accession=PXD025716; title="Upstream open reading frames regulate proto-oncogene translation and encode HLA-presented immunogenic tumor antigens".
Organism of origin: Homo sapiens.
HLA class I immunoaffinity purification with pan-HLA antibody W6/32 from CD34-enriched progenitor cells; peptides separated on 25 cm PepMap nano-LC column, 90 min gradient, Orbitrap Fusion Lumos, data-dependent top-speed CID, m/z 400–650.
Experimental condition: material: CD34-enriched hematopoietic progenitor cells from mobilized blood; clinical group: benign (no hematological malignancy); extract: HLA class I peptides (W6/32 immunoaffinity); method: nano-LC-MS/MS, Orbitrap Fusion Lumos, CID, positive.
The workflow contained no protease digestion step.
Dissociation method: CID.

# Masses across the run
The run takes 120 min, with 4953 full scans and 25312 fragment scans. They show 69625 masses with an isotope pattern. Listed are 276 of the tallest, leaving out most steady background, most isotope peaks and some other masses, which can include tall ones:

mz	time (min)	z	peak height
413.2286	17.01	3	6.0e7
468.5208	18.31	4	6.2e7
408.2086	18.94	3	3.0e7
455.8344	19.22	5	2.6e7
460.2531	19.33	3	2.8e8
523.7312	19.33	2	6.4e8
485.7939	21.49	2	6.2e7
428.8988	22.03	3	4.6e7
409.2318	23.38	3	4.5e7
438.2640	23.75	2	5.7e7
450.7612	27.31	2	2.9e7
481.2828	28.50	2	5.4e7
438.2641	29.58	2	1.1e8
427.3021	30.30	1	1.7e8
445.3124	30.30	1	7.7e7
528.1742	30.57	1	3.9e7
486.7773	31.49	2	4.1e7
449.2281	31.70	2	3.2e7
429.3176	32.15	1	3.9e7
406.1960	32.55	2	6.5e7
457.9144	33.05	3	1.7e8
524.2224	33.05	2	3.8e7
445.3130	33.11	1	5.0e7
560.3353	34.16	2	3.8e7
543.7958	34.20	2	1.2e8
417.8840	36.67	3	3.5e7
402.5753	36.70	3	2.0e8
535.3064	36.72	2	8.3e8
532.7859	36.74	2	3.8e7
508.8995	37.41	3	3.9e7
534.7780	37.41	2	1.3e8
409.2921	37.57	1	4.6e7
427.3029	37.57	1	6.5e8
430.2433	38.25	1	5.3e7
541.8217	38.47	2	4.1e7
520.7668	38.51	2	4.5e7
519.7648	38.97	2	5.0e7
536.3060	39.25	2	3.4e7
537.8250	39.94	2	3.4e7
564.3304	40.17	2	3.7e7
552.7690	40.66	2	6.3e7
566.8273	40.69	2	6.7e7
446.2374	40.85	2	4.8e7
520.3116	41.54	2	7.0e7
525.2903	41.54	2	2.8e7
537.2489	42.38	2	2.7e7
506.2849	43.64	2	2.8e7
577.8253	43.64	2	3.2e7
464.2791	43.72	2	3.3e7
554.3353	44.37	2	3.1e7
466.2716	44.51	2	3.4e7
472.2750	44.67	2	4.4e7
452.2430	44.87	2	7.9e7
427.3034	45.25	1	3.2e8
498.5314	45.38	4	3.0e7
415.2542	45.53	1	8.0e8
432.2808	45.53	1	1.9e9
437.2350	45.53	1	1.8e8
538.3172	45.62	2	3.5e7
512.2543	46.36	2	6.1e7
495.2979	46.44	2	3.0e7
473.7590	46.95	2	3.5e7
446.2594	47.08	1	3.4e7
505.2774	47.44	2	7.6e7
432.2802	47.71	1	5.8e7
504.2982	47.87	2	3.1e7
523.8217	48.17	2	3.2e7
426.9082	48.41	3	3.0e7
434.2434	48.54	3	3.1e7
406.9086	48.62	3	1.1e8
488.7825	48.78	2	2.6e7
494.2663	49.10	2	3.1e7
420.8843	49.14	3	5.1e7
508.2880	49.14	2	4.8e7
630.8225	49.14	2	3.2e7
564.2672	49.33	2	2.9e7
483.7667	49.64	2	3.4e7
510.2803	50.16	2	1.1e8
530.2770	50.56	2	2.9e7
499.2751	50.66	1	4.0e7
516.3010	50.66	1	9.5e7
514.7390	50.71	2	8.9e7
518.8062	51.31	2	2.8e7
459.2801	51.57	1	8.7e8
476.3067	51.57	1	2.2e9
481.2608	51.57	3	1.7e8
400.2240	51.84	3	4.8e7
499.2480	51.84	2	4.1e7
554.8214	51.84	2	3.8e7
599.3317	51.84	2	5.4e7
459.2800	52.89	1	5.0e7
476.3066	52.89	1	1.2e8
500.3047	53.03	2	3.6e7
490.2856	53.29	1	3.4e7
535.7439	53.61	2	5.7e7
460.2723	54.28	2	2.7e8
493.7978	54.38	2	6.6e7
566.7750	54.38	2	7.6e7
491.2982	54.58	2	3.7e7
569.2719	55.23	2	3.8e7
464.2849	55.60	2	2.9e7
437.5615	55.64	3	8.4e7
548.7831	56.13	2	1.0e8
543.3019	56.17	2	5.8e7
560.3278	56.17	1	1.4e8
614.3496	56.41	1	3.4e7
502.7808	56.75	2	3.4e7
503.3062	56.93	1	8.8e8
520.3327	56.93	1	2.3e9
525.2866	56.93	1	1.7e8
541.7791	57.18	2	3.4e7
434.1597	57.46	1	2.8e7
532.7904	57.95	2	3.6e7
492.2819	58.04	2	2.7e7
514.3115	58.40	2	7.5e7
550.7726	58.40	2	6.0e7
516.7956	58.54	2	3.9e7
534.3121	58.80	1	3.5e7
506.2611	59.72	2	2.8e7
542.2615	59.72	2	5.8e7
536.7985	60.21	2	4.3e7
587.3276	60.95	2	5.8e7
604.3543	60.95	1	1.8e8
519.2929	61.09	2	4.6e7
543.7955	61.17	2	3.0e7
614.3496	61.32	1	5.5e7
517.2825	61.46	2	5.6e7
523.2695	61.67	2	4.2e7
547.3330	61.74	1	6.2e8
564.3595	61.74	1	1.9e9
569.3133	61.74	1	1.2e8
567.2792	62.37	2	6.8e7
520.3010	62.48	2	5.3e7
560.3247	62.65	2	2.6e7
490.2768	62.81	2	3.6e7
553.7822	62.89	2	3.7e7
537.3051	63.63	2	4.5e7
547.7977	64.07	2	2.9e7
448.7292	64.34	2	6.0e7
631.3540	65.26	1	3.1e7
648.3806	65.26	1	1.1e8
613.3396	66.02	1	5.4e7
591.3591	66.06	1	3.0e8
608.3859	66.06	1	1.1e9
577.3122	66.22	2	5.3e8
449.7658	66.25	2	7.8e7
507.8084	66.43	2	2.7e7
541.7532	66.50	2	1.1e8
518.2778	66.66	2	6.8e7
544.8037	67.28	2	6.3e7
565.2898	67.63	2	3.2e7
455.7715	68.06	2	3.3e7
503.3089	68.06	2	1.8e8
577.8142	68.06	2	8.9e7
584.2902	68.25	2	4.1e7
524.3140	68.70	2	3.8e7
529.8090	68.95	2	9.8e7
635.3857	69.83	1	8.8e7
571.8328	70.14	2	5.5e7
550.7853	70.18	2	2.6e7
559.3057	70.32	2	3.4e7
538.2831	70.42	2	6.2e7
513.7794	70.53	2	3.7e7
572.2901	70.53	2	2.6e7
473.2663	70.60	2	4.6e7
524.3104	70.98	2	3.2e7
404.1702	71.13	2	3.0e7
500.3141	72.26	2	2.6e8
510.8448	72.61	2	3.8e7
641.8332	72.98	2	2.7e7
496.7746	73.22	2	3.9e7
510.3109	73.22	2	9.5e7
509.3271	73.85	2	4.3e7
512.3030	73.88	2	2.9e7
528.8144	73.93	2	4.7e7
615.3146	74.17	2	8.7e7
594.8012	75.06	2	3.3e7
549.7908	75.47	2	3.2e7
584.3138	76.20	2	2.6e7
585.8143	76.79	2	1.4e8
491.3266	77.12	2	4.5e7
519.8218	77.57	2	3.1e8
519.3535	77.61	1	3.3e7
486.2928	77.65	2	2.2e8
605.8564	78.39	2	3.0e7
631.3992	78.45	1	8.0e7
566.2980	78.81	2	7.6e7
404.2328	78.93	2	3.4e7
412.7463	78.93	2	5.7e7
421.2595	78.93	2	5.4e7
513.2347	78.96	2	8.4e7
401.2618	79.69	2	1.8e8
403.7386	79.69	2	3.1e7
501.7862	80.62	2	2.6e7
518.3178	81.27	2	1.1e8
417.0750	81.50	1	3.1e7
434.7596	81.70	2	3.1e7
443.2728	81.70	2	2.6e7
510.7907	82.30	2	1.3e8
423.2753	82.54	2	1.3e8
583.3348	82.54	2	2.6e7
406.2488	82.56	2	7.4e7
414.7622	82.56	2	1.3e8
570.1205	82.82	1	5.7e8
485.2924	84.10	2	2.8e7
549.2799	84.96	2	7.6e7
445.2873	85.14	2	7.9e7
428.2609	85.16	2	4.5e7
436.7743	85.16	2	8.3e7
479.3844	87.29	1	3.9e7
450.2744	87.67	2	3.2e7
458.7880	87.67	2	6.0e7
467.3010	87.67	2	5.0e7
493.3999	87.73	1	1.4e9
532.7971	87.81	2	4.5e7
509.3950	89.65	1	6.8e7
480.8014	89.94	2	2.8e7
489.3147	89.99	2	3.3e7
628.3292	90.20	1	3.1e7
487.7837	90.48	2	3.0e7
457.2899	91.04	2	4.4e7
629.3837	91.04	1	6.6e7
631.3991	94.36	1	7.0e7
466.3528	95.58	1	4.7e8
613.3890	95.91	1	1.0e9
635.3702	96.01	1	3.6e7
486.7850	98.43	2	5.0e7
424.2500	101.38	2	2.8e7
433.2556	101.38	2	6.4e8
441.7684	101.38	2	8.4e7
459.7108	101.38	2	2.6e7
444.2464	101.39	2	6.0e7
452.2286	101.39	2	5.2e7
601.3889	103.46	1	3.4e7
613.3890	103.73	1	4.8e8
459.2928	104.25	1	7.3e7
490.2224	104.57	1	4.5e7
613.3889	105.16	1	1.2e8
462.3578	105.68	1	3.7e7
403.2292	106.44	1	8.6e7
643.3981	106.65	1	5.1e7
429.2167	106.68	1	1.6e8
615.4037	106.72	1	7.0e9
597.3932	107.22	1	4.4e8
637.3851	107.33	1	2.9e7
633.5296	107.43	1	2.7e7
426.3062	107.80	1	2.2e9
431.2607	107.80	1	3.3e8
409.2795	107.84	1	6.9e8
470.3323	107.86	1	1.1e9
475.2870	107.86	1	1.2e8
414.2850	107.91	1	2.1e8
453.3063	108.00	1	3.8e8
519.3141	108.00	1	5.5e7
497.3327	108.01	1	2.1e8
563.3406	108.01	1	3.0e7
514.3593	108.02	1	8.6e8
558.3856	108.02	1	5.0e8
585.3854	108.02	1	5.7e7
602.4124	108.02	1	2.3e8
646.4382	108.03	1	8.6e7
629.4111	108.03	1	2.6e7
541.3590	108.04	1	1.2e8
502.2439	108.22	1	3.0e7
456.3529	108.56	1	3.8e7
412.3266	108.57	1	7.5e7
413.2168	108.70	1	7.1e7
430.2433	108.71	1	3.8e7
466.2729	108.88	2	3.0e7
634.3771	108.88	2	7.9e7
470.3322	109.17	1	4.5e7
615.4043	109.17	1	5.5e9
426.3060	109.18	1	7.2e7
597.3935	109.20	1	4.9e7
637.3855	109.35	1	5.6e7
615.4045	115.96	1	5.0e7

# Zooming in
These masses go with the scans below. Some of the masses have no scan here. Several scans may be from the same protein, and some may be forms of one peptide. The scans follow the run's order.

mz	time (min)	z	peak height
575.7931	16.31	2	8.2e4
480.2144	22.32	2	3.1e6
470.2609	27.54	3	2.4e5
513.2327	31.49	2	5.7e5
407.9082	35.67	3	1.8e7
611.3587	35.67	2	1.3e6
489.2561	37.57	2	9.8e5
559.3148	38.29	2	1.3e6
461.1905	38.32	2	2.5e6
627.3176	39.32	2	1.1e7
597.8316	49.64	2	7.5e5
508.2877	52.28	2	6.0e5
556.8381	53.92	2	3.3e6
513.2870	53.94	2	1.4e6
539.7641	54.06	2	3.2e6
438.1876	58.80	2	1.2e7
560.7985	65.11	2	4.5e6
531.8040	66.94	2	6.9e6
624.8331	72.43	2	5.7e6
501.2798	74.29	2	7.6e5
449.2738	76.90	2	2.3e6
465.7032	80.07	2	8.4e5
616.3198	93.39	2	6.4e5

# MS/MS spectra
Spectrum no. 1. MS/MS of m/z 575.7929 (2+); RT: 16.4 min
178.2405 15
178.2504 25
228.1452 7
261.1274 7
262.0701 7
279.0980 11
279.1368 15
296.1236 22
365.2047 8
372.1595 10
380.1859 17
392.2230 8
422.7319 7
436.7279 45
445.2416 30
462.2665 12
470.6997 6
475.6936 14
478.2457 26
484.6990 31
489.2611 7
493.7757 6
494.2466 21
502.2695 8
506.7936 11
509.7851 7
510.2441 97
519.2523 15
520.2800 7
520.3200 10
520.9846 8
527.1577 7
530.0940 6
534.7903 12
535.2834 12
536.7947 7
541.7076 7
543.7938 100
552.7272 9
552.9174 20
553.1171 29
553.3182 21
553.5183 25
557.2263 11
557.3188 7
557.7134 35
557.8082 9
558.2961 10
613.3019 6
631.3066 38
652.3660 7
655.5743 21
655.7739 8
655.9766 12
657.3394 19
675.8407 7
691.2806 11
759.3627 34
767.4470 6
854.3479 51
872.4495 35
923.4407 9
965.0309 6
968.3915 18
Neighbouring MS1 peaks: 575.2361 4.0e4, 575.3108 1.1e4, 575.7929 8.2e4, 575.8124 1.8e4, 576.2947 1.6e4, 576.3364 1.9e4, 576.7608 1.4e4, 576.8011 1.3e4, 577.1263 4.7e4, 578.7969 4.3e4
Ion assignments:
y2	279.1368
y3	392.2230
y4	520.2800
y5	657.3394
y7	923.4407
b2	228.1452
b3	365.2047
b4	494.2466
b5	631.3066
b6	759.3627
b6(2+)	380.1859
b7	872.4495
b7(2+)	436.7279
b8(2+)	510.2441
y2-H2O	261.1274
y4-H2O	502.2695
precursor-CH4SO(2+)	543.7938
Call: ARHEHQLM(ox)L (very strong)
Protein: Paraspeckle component 1 (PSPC1, Q8WXF1)

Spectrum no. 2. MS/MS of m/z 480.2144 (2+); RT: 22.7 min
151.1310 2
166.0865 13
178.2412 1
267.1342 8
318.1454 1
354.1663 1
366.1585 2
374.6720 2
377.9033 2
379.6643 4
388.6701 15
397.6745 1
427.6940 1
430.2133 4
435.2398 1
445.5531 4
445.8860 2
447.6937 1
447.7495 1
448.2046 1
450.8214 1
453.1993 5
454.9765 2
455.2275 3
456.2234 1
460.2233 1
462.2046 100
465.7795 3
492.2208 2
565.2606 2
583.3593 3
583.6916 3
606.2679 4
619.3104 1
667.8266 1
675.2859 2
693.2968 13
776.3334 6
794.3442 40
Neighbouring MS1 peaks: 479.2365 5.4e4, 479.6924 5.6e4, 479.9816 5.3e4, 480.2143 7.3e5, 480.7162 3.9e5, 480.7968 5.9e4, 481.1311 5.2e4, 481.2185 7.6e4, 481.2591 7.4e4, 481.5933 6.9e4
Ion assignments:
y1	166.0865
y2	267.1342
y3	354.1663
b4	492.2208
b6	606.2679
b7	693.2968
b8	794.3442
b8(2+)	397.6745
b7-H2O	675.2859
b8-H2O	776.3334
b8-H2O(2+)	388.6701
Call: RYGDGGSTF (very strong)
Protein: Heterogeneous nuclear ribonucleoprotein H (HNRNPH1, P31943)

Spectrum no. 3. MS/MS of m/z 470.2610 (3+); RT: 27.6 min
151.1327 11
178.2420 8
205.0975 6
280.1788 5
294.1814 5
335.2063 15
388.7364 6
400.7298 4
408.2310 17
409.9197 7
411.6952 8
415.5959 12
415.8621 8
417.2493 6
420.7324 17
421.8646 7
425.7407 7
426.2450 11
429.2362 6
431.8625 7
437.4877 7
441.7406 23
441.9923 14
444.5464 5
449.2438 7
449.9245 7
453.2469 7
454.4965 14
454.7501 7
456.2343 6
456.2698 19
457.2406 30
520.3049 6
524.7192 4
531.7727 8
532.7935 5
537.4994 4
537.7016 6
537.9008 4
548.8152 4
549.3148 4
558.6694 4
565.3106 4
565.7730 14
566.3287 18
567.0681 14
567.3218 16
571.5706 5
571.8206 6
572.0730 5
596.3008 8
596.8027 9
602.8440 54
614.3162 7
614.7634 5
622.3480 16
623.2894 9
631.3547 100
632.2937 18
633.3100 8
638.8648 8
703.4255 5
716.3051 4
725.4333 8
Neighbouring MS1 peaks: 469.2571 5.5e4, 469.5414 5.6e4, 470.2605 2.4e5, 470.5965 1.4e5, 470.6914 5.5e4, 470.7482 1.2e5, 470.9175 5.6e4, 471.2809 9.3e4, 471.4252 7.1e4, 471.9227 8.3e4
Ion assignments:
y2	294.1814
y5	566.3287
y7(2+)	388.7364
y8(2+)	417.2493
y12(2+)	602.8440
y13(2+)	631.3547
b2	205.0975
b7	633.3100
b13(2+)	622.3480
Call: FGGSRAGPLSGKKF (very strong)
Protein: Probable ATP-dependent RNA helicase DDX5 (DDX5, P17844)

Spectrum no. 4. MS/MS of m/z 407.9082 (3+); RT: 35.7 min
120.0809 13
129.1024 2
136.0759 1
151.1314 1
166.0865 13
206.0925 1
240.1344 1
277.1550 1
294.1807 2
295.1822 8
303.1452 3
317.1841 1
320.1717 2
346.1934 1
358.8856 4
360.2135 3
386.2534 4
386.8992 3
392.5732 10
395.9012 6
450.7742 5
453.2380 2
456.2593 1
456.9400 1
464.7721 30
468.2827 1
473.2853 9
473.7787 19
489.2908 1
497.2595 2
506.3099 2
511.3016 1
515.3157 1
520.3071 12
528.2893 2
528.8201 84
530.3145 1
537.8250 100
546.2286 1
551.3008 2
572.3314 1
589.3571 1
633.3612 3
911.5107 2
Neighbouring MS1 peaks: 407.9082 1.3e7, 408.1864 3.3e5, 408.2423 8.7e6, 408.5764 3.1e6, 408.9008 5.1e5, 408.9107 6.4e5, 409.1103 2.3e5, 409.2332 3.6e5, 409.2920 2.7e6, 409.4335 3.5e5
Ion assignments:
y1	166.0865
y2	294.1807
y5	633.3612
y5(2+)	317.1841
b2	320.1717
b4	589.3571
b4(2+)	295.1822
b7(2+)	464.7721
b8(2+)	528.8201
y2-NH3	277.1550
b2-NH3	303.1452
b4-NH3	572.3314
b7-NH3	911.5107
b7-NH3(2+)	456.2593
b8-NH3(2+)	520.3071
internal PLEK	468.2827
Imm-F	120.0809
Imm-Y	136.0759
Call: YRLRPLEKF (very strong)
Protein: Ral-GDS-related protein (RGL4, Q8IZJ4)

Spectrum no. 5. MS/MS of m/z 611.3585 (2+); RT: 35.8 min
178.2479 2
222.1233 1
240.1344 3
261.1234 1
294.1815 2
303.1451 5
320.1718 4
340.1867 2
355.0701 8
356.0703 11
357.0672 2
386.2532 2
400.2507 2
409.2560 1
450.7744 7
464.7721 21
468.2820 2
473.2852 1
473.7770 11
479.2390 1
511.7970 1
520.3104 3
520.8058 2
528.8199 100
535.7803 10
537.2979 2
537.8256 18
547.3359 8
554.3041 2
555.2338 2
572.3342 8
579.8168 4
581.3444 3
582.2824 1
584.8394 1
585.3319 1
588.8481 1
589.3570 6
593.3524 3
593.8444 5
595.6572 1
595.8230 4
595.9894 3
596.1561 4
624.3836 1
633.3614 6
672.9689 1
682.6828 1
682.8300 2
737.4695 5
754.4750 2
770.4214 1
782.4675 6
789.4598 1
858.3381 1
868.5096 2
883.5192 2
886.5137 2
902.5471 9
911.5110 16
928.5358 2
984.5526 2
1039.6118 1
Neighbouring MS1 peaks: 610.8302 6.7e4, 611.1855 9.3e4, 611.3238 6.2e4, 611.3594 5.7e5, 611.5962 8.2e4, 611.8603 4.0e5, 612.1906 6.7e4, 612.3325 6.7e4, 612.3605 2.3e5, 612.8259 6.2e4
Same neutral mass as scan 4, at another charge and at about the same time. Shared peaks include that scan's b2, b4, b7(2+), b8(2+), y2 and y5.
Ion assignments:
y2	294.1815
y5	633.3614
y6	789.4598
y7	902.5471
b2	320.1718
b4	589.3570
b6(2+)	400.2507
b7	928.5358
b7(2+)	464.7721
b8(2+)	528.8199
b2-NH3	303.1451
b4-NH3	572.3342
b6-NH3	782.4675
b7-NH3	911.5110
b8-NH3	1039.6118
b8-NH3(2+)	520.3104
internal PLE	340.1867
internal PLEK	468.2820
Call: YRLRPLEKF (very strong)
Protein: Ral-GDS-related protein (RGL4, Q8IZJ4)

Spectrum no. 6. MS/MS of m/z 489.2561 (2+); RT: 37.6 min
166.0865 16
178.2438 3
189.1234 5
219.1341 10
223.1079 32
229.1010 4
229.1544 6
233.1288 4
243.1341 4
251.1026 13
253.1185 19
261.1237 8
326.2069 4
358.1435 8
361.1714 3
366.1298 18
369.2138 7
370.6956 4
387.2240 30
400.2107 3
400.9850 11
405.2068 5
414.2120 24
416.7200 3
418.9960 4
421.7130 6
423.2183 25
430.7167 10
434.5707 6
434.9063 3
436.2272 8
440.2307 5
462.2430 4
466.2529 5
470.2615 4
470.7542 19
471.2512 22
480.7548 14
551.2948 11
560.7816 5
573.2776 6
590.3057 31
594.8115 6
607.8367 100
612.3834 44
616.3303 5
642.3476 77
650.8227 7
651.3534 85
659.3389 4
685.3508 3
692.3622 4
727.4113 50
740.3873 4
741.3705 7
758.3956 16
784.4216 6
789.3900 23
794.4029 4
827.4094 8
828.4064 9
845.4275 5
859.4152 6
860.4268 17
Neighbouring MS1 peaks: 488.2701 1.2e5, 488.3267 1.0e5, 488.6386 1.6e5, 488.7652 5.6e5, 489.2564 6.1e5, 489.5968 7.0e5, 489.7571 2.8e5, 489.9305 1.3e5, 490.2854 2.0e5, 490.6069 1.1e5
Ion assignments:
y2	189.1234
y6	612.3834
y7	727.4113
b2	251.1026
b3	366.1298
b7	789.3900
b8	860.4268
b8(2+)	430.7167
b8-H2O(2+)	421.7130
a2	223.1079
Call: SYDPRAVAV (very strong)
Protein: CCAAT/enhancer-binding protein epsilon (CEBPE, Q15744)
Probably co-isolated: QRFGTPASL/2 at m/z 488.76, with y2 219.1341, y4 387.2240, b5 590.3057, y7 692.3622, b7 758.3956, b8 845.4275

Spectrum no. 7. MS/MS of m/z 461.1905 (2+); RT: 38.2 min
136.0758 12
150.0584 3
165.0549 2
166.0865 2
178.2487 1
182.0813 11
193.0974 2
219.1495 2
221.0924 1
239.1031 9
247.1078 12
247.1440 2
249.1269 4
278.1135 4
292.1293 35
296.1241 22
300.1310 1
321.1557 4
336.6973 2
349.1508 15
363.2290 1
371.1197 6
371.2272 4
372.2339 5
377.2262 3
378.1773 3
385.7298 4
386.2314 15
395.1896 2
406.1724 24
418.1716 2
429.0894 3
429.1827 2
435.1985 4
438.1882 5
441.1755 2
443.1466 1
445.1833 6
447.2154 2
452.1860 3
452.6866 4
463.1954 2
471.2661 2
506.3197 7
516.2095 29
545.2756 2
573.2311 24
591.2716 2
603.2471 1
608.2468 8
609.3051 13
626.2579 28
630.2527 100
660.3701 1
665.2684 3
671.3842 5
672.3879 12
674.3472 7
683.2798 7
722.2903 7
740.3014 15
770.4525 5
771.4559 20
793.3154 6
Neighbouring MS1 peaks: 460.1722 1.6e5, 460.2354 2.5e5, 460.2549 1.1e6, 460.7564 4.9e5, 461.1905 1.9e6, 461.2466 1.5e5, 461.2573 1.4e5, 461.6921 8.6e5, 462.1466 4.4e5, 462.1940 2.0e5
Ion assignments:
y1	182.0813
y2	239.1031
y3	296.1241
y5	516.2095
y6	573.2311
y7	630.2527
y8	793.3154
b3	292.1293
b4	349.1508
b5	406.1724
b6	463.1954
b7	626.2579
b8	683.2798
b9	740.3014
y2-H2O	221.0924
y3-H2O	278.1135
y4-H2O	441.1755
b6-H2O	445.1833
b7-H2O	608.2468
b8-H2O	665.2684
b9-H2O	722.2903
a4	321.1557
a5	378.1773
a6	435.1985
precursor-H2O(2+)	452.1860
Imm-Y	136.0758
Call: GAYGGGYGGY (moderate); alternatively QGYGGYGGY (very weak)
The fragments do not clearly separate these candidates.
Protein: Heterogeneous nuclear ribonucleoprotein H (HNRNPH1, P31943) (or a close relative), if the peptide is right

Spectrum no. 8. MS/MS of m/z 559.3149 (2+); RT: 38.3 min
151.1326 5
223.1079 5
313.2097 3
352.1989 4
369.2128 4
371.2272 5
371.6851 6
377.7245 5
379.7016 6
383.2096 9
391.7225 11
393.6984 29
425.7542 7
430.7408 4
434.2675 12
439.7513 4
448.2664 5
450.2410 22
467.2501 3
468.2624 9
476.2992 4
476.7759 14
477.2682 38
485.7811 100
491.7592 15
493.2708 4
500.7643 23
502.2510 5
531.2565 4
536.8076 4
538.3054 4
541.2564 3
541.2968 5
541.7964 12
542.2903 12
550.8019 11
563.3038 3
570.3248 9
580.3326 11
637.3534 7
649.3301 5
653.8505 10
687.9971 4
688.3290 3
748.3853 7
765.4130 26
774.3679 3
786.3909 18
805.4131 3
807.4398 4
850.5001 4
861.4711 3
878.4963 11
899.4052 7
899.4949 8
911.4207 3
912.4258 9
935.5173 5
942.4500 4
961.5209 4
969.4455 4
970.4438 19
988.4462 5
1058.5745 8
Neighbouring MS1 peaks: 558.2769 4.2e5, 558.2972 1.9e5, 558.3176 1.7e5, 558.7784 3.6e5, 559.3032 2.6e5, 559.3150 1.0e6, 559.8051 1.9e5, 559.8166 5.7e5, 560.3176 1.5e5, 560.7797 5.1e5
Ion assignments:
y2	223.1079
y8	805.4131
y9	961.5209
b2	313.2097
b7(2+)	391.7225
b8(2+)	448.2664
b9(2+)	476.7759
b4-NH3	467.2501
b5-NH3	580.3326
b6-NH3	637.3534
b7-NH3	765.4130
b7-NH3(2+)	383.2096
b8-NH3	878.4963
b8-NH3(2+)	439.7513
b9-NH3	935.5173
b9-NH3(2+)	468.2624
precursor-NH3(2+)	550.8019
Call: RRNGLGQLGF (very strong)
Protein: Signal-induced proliferation-associated 1-like protein 1 (SIPA1L1, O43166) (or a close relative)

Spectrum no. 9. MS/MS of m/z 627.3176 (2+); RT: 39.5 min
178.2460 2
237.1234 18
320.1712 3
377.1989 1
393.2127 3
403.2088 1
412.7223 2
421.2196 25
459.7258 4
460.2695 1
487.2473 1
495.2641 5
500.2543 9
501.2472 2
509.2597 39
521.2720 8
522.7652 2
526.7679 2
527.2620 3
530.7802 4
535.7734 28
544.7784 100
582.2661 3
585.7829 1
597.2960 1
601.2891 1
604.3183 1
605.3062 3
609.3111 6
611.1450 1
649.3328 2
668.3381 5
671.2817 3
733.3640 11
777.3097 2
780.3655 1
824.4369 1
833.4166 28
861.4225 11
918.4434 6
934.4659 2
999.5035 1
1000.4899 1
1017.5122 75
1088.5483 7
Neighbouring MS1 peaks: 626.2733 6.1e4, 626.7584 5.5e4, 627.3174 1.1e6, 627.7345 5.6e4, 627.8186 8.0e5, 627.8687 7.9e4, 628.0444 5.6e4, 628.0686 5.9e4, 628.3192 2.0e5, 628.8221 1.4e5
Ion assignments:
y2	237.1234
y4	393.2127
y5	521.2720
y6	649.3328
y8	833.4166
y9	934.4659
b2	320.1712
b3	421.2196
b5	605.3062
b6	733.3640
b7	861.4225
b8	918.4434
b8(2+)	459.7258
b9	1017.5122
b9(2+)	509.2597
b10	1088.5483
b10(2+)	544.7784
b3-H2O	403.2088
b4-NH3	501.2472
b9-H2O	999.5035
b9-NH3	1000.4899
b10-H2O(2+)	535.7734
internal PSQQGV	597.2960
Call: RYTPSQQGVAF (very strong)
Protein: SNW domain-containing protein 1 (SNW1, Q13573)

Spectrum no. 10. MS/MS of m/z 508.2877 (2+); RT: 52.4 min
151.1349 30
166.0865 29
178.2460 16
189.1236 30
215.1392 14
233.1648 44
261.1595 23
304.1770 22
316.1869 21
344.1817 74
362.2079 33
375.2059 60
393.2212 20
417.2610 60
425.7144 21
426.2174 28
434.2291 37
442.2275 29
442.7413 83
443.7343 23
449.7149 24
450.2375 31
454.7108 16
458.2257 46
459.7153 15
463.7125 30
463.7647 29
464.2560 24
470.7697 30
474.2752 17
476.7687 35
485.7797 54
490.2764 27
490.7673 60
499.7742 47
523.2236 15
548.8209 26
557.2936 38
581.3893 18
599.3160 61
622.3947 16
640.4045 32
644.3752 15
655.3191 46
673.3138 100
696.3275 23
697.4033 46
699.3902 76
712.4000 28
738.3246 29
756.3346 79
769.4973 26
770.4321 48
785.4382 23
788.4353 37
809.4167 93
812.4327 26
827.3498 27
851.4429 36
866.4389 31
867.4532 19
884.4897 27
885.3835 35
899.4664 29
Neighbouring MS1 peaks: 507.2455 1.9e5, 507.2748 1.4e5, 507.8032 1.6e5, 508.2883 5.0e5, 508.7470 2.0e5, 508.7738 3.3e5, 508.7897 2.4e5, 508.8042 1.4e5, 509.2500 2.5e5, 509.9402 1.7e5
Ion assignments:
y6	599.3160
y7	712.4000
b2	304.1770
b3	417.2610
b6	699.3902
b7	770.4321
b8(2+)	442.7413
b8-NH3	867.4532
b8-NH3(2+)	434.2291
precursor-NH3(2+)	499.7742
Call: FRLPGQANL (very strong)
Protein: Rho GTPase-activating protein 24 (ARHGAP24, Q8N264)

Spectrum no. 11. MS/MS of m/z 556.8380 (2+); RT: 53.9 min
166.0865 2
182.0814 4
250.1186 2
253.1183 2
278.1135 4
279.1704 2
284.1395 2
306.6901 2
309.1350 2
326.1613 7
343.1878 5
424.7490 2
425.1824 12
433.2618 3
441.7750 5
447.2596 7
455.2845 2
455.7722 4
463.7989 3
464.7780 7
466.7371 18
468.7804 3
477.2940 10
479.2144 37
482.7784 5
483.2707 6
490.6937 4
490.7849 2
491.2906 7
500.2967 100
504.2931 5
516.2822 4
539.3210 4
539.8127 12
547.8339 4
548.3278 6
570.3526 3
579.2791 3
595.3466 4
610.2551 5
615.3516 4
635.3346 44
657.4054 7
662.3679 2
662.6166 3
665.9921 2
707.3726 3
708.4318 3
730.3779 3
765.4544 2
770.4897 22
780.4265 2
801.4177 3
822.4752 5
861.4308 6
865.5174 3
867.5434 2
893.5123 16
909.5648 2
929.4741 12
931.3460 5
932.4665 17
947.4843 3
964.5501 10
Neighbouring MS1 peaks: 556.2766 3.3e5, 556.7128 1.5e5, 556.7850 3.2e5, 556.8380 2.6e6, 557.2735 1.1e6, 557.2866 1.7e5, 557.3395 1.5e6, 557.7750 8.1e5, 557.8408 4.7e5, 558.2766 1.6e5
Ion assignments:
y7	657.4054
y8	770.4897
y9(2+)	463.7989
b2	343.1878
b8(2+)	455.7722
b9(2+)	491.2906
y9-NH3	909.5648
y9-NH3(2+)	455.2845
b2-NH3	326.1613
b4-NH3	595.3466
b5-NH3	708.4318
b6-NH3	765.4544
b7-NH3	822.4752
b8-NH3	893.5123
b8-NH3(2+)	447.2596
b9-NH3	964.5501
b9-NH3(2+)	482.7784
precursor-H2O(2+)	547.8339
precursor-NH3(2+)	548.3278
Call: WRLRLGGAAL (very strong)
Protein: Pituitary tumor-transforming gene 1 protein-interacting protein (PTTG1IP, P53801)
Probably co-isolated: SRFLMPEAY/2 at m/z 557.27, with y1 182.0814, y2 253.1183, y4 479.2144, b4 504.2931, y5 610.2551, b5 635.3346, b7 861.4308, b8 932.4665

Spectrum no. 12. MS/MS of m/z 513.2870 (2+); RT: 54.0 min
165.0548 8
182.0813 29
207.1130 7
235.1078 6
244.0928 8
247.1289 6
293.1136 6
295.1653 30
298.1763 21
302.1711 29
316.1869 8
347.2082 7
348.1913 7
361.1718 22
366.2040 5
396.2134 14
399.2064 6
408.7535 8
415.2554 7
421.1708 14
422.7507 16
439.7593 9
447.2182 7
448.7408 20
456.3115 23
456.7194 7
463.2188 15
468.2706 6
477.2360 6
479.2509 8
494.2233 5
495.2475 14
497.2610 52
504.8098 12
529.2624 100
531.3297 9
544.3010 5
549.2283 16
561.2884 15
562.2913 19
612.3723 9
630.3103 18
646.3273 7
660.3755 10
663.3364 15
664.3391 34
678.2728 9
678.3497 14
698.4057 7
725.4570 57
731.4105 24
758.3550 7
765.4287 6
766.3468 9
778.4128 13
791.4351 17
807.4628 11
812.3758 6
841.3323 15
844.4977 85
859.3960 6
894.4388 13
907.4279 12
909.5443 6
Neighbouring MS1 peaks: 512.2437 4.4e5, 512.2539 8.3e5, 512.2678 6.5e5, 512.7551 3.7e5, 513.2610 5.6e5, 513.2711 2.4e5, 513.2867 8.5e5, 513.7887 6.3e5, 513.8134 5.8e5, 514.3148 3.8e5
Ion assignments:
y1	182.0813
y2	295.1653
y3	366.2040
y4	495.2475
y7	807.4628
y8(2+)	439.7593
b3	347.2082
b5	531.3297
b6	660.3755
b7	731.4105
b8	844.4977
b8(2+)	422.7507
y3-H2O	348.1913
y4-H2O	477.2360
Call: FAKLAEALY (very strong)
Protein: SNW domain-containing protein 1 (SNW1, Q13573)
Probably co-isolated: KILQELPSV/2 at m/z 513.81, with y3 302.1711, y4 415.2554, y5 544.3010, b5 612.3723, b6 725.4570, b8 909.5443

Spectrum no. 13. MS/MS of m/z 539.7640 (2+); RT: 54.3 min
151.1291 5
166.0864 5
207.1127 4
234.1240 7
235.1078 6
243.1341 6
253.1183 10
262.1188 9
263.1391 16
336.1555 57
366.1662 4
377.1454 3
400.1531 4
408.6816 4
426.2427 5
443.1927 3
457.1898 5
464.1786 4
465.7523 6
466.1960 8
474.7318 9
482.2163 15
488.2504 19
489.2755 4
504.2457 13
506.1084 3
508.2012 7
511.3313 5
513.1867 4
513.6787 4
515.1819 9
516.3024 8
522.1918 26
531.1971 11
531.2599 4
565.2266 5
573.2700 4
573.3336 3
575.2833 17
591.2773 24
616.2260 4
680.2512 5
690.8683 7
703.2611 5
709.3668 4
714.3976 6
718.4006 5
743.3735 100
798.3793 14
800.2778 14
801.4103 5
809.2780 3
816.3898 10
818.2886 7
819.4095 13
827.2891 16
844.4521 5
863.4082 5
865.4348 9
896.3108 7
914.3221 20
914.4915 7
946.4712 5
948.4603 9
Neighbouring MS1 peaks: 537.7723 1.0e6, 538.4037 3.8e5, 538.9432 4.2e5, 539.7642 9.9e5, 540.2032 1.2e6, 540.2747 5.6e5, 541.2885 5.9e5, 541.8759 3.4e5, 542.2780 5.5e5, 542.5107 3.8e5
Ion assignments:
y1	166.0864
y2	263.1391
y4	488.2504
y5	575.2833
y7	743.3735
b2	235.1078
b3	336.1555
b5	504.2457
b6	591.2773
b8	816.3898
b6-H2O	573.2700
b8-H2O	798.3793
a2	207.1127
Call: AYTPASPQPF (very strong)
Protein: Protein YIPF5 (YIPF5, Q969M3)
Probably co-isolated: NFDSTDM(ox)SF/2 at m/z 540.20, with y2 253.1183, b2 262.1188, b3 377.1454, y3 400.1531, b4 464.1786, y4 515.1819, b5 565.2266, y5 616.2260, b6 680.2512, y6 703.2611, y7 818.2886, b7 827.2891, b8 914.3221

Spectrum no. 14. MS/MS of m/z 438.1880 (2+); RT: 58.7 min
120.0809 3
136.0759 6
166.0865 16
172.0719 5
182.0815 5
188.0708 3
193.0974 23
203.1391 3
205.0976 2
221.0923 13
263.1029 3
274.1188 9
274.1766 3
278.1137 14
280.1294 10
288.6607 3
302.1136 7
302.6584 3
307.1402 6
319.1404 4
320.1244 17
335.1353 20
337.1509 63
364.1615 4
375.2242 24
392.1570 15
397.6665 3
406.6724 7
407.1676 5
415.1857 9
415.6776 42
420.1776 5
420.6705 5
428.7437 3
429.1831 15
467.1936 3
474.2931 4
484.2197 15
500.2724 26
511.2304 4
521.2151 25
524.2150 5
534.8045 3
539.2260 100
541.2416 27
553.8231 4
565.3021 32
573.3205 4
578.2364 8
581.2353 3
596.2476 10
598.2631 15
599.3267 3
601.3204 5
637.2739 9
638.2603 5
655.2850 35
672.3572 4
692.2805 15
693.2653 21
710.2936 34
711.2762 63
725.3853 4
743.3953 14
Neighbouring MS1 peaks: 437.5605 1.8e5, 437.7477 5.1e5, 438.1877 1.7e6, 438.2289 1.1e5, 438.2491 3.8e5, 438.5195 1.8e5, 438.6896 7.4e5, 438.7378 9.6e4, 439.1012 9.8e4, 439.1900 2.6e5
Ion assignments:
y1	166.0865
y2	280.1294
y3	337.1509
y4	484.2197
y5	541.2416
y6	598.2631
y7	655.2850
b2	221.0923
b3	278.1137
b4	335.1353
b5	392.1570
b6	539.2260
b7	596.2476
b8	710.2936
y2-NH3	263.1029
y3-H2O	319.1404
y3-NH3	320.1244
y4-NH3	467.1936
y5-NH3	524.2150
y6-NH3	581.2353
y7-NH3	638.2603
b6-H2O	521.2151
b7-H2O	578.2364
b8-H2O	692.2805
b8-NH3	693.2653
a2	193.0974
a4	307.1402
a5	364.1615
a6	511.2304
precursor-H2O(2+)	429.1831
internal GN	172.0719
internal GF	205.0976
Imm-F	120.0809
Imm-Y	136.0759
Call: GYGGGFGNF (very strong)
Protein: Grancalcin (GCA, P28676)

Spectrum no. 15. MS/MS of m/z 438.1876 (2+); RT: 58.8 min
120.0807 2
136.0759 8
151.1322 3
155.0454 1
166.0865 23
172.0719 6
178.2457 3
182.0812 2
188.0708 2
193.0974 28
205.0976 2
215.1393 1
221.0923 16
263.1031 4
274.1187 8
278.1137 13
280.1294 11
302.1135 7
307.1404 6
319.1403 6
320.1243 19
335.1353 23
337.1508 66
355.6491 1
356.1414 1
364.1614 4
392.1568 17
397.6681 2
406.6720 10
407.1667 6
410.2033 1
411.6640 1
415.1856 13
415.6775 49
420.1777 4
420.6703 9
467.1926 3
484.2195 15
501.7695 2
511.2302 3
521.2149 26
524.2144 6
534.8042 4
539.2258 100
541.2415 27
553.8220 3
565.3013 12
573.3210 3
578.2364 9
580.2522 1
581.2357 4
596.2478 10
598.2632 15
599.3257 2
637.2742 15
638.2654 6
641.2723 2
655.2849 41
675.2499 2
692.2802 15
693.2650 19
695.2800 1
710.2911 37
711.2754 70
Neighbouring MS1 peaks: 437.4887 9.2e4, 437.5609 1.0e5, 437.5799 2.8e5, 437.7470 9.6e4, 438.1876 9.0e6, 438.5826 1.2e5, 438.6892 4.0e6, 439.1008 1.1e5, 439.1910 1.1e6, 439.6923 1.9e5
The same precursor as scan 14 and at about the same time. Shared peaks include scan 14's b8, y1, y2, y3, y4, y5, y6 and y7.
Ion assignments:
y1	166.0865
y2	280.1294
y3	337.1508
y4	484.2195
y5	541.2415
y6	598.2632
y7	655.2849
b2	221.0923
b3	278.1137
b4	335.1353
b5	392.1568
b6	539.2258
b7	596.2478
b8	710.2911
y2-NH3	263.1031
y3-H2O	319.1403
y3-NH3	320.1243
y4-NH3	467.1926
y5-NH3	524.2144
y6-NH3	581.2357
b6-H2O	521.2149
b7-H2O	578.2364
b8-H2O	692.2802
b8-NH3	693.2650
a2	193.0974
a4	307.1404
a5	364.1614
a6	511.2302
internal GN	172.0719
internal GF	205.0976
Imm-F	120.0807
Imm-Y	136.0759
Call: GYGGGFGNF (very strong)
Protein: Grancalcin (GCA, P28676)

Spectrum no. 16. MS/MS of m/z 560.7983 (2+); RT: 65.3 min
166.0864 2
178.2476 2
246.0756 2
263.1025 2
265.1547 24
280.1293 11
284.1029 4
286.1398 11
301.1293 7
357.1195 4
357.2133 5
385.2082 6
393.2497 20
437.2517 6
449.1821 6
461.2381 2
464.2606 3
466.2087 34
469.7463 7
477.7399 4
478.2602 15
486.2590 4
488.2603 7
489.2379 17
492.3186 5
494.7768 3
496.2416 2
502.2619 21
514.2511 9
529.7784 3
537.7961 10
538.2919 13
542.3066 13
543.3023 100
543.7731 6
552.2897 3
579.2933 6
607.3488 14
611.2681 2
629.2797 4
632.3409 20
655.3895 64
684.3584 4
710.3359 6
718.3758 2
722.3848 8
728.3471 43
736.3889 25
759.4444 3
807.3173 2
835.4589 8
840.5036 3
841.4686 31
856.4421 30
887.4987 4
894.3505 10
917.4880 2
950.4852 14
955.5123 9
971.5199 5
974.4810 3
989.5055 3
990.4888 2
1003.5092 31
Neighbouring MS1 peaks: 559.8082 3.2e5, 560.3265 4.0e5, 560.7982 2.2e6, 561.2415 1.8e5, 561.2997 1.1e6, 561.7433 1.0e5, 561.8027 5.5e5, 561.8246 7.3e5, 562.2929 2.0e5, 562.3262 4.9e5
Ion assignments:
y2	265.1547
y3	393.2497
y4	492.3186
y5	607.3488
y6	736.3889
y7	835.4589
y8	950.4852
b3	286.1398
b4	385.2082
b5	514.2511
b6	629.2797
b7	728.3471
b8	856.4421
b9	1003.5092
b9(2+)	502.2619
y6-H2O	718.3758
b5-H2O	496.2416
b6-H2O	611.2681
b7-H2O	710.3359
a4	357.2133
a5	486.2590
precursor-NH3(2+)	552.2897
Call: GLDVEDVKFV (very strong)
Protein: Probable ATP-dependent RNA helicase DDX5 (DDX5, P17844) (or a close relative)
Probably co-isolated: ARSNLIWNF/2 at m/z 560.80, with y1 166.0864, y2 280.1293, y3 466.2087, b5 542.3066, y4 579.2933, b6 655.3895, b7 841.4686, b8 955.5123

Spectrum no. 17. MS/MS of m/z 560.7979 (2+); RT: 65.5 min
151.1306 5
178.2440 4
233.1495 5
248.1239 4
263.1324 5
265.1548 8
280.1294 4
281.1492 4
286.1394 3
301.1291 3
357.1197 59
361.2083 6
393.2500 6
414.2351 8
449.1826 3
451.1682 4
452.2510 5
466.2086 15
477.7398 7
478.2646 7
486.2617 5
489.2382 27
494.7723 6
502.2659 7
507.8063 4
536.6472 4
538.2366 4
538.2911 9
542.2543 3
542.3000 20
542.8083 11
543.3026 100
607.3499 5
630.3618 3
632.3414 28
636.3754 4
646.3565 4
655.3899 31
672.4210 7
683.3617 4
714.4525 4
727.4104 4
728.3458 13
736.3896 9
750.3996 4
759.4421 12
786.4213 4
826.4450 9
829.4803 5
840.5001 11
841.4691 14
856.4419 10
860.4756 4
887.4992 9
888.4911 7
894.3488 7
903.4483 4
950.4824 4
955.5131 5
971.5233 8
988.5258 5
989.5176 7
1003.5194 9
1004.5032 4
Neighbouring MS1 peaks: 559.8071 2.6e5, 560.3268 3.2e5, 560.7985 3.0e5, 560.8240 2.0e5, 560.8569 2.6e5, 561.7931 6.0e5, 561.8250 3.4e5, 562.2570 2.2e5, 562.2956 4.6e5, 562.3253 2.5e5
Same precursor as scan 16 and at about the same time. Recurring here: that scan's b7, b8, b9, y2, y3, y5, y6 and y8.
Ion assignments:
y2	265.1548
y3	393.2500
y5	607.3499
y6	736.3896
y8	950.4824
b3	286.1394
b7	728.3458
b8	856.4419
b9	1003.5194
Call: GLDVEDVKFV (strong)
Protein: Probable ATP-dependent RNA helicase DDX5 (DDX5, P17844) (or a close relative)
Probably co-isolated: ARSNLIWNF/2 at m/z 560.80, with y2 280.1294, y3 466.2086, b6 655.3899, b7 841.4691, b8 955.5131

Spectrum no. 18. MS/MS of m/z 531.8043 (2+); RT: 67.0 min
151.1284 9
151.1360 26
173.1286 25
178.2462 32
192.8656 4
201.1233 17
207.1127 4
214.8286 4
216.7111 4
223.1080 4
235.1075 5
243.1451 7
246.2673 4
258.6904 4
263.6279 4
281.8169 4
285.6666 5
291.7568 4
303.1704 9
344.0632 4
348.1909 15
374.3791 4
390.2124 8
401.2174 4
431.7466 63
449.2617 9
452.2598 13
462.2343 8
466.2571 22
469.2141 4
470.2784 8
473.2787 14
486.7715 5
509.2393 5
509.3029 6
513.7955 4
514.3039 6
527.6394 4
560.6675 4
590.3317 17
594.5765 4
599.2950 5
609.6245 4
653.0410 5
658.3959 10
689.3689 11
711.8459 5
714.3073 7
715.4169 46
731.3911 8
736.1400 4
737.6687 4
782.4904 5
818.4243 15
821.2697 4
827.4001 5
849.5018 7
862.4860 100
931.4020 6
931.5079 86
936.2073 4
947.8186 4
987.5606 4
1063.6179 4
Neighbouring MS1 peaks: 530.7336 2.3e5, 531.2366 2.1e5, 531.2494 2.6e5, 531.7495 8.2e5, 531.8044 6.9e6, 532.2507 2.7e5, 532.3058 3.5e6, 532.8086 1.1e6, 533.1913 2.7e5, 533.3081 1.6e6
Ion assignments:
y4	473.2787
y6	658.3959
y7	715.4169
y8	862.4860
y8(2+)	431.7466
b2	201.1233
b3	348.1909
b5	462.2343
b6	590.3317
b8	818.4243
b9	931.5079
b9(2+)	466.2571
a2	173.1286
internal GGK	243.1451
internal FGGK	390.2124
internal KPMI	470.2784
Call: SLFGGKPMII (very strong)
Protein: Gelsolin (GSN, P06396)

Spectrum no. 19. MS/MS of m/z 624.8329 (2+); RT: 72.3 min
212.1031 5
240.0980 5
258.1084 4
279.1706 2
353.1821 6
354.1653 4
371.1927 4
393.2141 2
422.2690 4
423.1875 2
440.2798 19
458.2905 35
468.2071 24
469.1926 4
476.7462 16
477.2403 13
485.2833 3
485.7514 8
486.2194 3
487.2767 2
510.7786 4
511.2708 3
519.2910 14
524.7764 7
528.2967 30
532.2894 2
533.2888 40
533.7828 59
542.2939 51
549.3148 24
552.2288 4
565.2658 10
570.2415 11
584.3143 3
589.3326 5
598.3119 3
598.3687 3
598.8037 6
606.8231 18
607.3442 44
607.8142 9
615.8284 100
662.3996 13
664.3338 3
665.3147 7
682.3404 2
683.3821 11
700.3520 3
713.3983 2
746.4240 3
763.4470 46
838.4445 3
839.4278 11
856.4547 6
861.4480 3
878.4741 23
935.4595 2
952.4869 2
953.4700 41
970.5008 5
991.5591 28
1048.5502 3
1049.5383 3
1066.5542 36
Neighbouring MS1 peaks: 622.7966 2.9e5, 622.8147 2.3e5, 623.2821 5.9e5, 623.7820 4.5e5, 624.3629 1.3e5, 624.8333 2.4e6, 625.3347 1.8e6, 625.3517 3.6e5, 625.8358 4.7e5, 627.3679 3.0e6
Ion assignments:
y2	279.1706
y3	393.2141
y4	549.3148
y5	662.3996
y6	763.4470
y7	878.4741
y8	991.5591
b2	258.1084
b3	371.1927
b4	486.2194
b6	700.3520
b7	856.4547
b8	970.5008
b8(2+)	485.7514
b9(2+)	542.2939
y4-NH3	532.2894
y6-NH3	746.4240
y7-NH3	861.4480
y8-H2O(2+)	487.2767
b2-H2O	240.0980
b3-H2O	353.1821
b3-NH3	354.1653
b4-H2O	468.2071
b4-NH3	469.1926
b5-NH3	570.2415
b6-H2O	682.3404
b7-H2O	838.4445
b7-NH3	839.4278
b8-H2O	952.4869
b8-NH3	953.4700
b8-H2O(2+)	476.7462
b8-NH3(2+)	477.2403
b9-NH3	1066.5542
b9-H2O(2+)	533.2888
b9-NH3(2+)	533.7828
precursor-H2O(2+)	615.8284
internal TLRN	485.2833
Call: QELDTLRNLF (very strong)
Protein: CCAAT/enhancer-binding protein epsilon (CEBPE, Q15744)

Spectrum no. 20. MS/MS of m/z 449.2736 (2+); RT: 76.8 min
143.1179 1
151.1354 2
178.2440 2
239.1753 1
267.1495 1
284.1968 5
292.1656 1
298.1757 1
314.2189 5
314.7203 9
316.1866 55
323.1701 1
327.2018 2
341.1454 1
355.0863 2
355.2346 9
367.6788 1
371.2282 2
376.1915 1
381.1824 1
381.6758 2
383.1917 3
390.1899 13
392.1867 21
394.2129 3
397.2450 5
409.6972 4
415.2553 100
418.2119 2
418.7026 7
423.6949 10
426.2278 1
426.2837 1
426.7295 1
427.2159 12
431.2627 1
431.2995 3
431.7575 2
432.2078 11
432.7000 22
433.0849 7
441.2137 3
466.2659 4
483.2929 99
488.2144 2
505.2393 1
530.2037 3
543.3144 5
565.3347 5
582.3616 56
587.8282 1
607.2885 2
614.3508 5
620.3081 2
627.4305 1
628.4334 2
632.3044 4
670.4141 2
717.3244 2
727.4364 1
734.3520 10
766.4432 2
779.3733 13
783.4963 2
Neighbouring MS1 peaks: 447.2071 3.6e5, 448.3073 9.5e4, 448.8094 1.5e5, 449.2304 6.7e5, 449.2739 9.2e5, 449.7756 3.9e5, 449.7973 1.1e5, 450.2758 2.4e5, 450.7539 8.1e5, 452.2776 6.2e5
Ion assignments:
y3	316.1866
y4	415.2553
y5	543.3144
y6	614.3508
y7	727.4364
b3	284.1968
b4	355.2346
b5	483.2929
b6	582.3616
b8	766.4432
y3-H2O	298.1757
y4-H2O	397.2450
b5-NH3	466.2659
b6-NH3	565.3347
a2	143.1179
Call: GLLAQVPSL (very strong)
Protein: Maestro heat-like repeat-containing protein family member 6 (MROH6, A6NGR9)

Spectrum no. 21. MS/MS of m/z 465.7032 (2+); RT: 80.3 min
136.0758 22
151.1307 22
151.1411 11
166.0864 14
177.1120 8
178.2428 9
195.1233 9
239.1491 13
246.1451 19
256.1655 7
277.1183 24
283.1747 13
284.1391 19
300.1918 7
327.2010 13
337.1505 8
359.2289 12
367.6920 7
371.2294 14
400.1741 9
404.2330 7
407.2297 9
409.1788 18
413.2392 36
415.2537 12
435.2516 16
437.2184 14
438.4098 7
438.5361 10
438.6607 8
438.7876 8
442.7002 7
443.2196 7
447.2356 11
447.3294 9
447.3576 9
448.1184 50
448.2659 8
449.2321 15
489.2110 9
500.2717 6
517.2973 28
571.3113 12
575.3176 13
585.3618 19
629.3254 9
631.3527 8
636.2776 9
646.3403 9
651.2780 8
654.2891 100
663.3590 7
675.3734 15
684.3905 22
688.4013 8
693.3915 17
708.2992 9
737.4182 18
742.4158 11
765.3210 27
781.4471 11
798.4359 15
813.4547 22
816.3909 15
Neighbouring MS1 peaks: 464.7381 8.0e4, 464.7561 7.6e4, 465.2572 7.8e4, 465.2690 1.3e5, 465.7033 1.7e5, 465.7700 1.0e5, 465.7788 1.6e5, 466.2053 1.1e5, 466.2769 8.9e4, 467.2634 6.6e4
Ion assignments:
y1	166.0864
y4	337.1505
y7	654.2891
b2	277.1183
b6	651.2780
b7	708.2992
b8	765.3210
internal PGYGGG	489.2110
Imm-Y	136.0758
Call: (ac)-AYPGYGGGF (very strong)
Protein: Grancalcin (GCA, P28676)

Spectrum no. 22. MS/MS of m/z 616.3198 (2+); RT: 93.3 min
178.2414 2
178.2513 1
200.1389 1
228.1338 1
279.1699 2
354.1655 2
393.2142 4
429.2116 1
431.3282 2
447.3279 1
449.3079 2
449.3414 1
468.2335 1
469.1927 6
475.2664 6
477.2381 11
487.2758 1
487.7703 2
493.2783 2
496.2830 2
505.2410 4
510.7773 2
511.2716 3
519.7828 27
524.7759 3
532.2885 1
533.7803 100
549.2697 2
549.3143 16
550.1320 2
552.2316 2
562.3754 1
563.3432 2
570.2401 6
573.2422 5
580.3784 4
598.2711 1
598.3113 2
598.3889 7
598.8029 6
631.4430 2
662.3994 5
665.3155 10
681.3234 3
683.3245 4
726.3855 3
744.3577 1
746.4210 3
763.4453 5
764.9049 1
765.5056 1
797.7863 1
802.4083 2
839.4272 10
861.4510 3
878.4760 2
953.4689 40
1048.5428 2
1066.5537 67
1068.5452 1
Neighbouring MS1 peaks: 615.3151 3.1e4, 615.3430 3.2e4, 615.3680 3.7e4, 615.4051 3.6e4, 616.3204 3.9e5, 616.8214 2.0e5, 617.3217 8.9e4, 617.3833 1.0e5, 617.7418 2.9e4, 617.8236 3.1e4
Compared with scan 19, this peptide measures about 17.03 Da lighter. Recurring here: scan 19's y2, y3, y4, y5, y6 and y7. Moved by the same mass: scan 19's b3 to 354.1655, b4 to 469.1927, b6 to 683.3245, b7 to 839.4272, b8 to 953.4689.
Ion assignments:
y2	279.1699
y3	393.2142
y4	549.3143
y5	662.3994
y6	763.4453
y7	878.4760
y8(2+)	496.2830
b3	354.1655
b4	469.1927
b5	570.2401
b6	683.3245
b7	839.4272
b8	953.4689
b8(2+)	477.2381
b9	1066.5537
b9(2+)	533.7803
y4-NH3	532.2885
y6-NH3	746.4210
y7-NH3	861.4510
y8-H2O(2+)	487.2758
y8-NH3(2+)	487.7703
b5-H2O	552.2316
b6-H2O	665.3155
b8-H2O(2+)	468.2335
b9-H2O	1048.5428
b9-H2O(2+)	524.7759
internal NL-CO	200.1389
internal NL	228.1338
Call: (pyro)-QELDTLRNLF (very strong)
Protein: CCAAT/enhancer-binding protein epsilon (CEBPE, Q15744)
Probably co-isolated: LEWPSLTAQW/2 at m/z 615.81, with b3 429.2116, y4 505.2410, b6 726.3855, y7 802.4083

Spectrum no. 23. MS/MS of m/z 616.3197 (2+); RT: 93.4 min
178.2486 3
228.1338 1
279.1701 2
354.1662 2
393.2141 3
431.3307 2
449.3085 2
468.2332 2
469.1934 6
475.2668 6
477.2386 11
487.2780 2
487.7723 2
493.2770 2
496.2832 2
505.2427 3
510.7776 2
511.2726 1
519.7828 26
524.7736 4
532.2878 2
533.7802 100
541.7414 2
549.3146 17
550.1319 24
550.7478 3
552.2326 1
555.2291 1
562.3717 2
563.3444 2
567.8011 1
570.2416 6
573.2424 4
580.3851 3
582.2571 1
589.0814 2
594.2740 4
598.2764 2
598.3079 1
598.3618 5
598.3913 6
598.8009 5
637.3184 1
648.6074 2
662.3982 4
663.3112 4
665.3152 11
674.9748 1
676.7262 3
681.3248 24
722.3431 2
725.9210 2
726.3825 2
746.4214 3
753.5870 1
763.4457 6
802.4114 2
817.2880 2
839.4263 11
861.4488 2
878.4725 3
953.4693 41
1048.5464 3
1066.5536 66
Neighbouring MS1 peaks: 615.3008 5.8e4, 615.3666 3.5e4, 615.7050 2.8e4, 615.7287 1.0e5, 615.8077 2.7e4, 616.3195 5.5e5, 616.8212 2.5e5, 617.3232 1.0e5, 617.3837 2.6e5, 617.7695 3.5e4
Same precursor as scan 22 and at about the same time. The peaks in common include that scan's b9(2+), y2, y3, y4, y5, y6, y7 and y8(2+).
Ion assignments:
y2	279.1701
y3	393.2141
y4	549.3146
y5	662.3982
y6	763.4457
y7	878.4725
y8(2+)	496.2832
b3	354.1662
b4	469.1934
b5	570.2416
b7	839.4263
b8	953.4693
b8(2+)	477.2386
b9	1066.5536
b9(2+)	533.7802
y4-NH3	532.2878
y6-NH3	746.4214
y7-NH3	861.4488
y8-H2O(2+)	487.2780
y8-NH3(2+)	487.7723
b5-H2O	552.2326
b6-H2O	665.3152
b8-H2O(2+)	468.2332
b9-H2O	1048.5464
b9-H2O(2+)	524.7736
internal NL	228.1338
Call: (pyro)-QELDTLRNLF (very strong)
Protein: CCAAT/enhancer-binding protein epsilon (CEBPE, Q15744)

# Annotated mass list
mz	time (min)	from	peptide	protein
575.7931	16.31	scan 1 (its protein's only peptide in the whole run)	ARHEHQLM(ox)L	PSPC1 (rests on one peptide)
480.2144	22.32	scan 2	RYGDGGSTF	HNRNPH1
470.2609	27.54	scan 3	FGGSRAGPLSGKKF	DDX5
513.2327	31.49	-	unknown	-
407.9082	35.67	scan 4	YRLRPLEKF	RGL4
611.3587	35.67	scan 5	YRLRPLEKF	RGL4
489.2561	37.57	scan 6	SYDPRAVAV	CEBPE
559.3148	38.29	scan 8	RRNGLGQLGF	SIPA1L1 (or a close relative)
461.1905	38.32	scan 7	GAYGGGYGGY (uncertain)	HNRNPH1 (or a close relative), if the peptide is right
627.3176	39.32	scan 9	RYTPSQQGVAF	SNW1
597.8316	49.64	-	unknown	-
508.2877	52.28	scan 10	FRLPGQANL	ARHGAP24
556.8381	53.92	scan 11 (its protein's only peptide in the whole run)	WRLRLGGAAL	PTTG1IP (rests on one peptide)
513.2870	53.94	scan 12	FAKLAEALY	SNW1
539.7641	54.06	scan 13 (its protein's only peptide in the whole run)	AYTPASPQPF	YIPF5 (rests on one peptide)
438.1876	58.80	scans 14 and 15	GYGGGFGNF	GCA
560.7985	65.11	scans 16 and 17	GLDVEDVKFV	DDX5 (or a close relative)
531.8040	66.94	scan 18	SLFGGKPMII	GSN
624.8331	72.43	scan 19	QELDTLRNLF	CEBPE
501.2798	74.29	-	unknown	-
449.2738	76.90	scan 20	GLLAQVPSL	MROH6
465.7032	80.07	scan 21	(ac)-AYPGYGGGF	GCA
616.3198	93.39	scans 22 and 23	(pyro)-QELDTLRNLF	CEBPE

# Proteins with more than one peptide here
- Scans 3, 16 and 17: 2 peptides of Probable ATP-dependent RNA helicase DDX5 (DDX5, P17844). These scans cover residues 21-34 and 404-413 of its 614 residues. 1 of the peptides could also come from a close relative.
- Scans 6, 19, 22 and 23: 2 peptides of CCAAT/enhancer-binding protein epsilon (CEBPE, Q15744). These scans cover residues 112-120 and 255-264 of its 281 residues.
- Scans 9 and 12: 2 peptides of SNW domain-containing protein 1 (SNW1, Q13573). These scans cover residues 178-188 and 284-292 of its 536 residues.
- Scans 14, 15 and 21: 2 peptides of Grancalcin (GCA, P28676). These scans cover residues 2-13 of its 217 residues.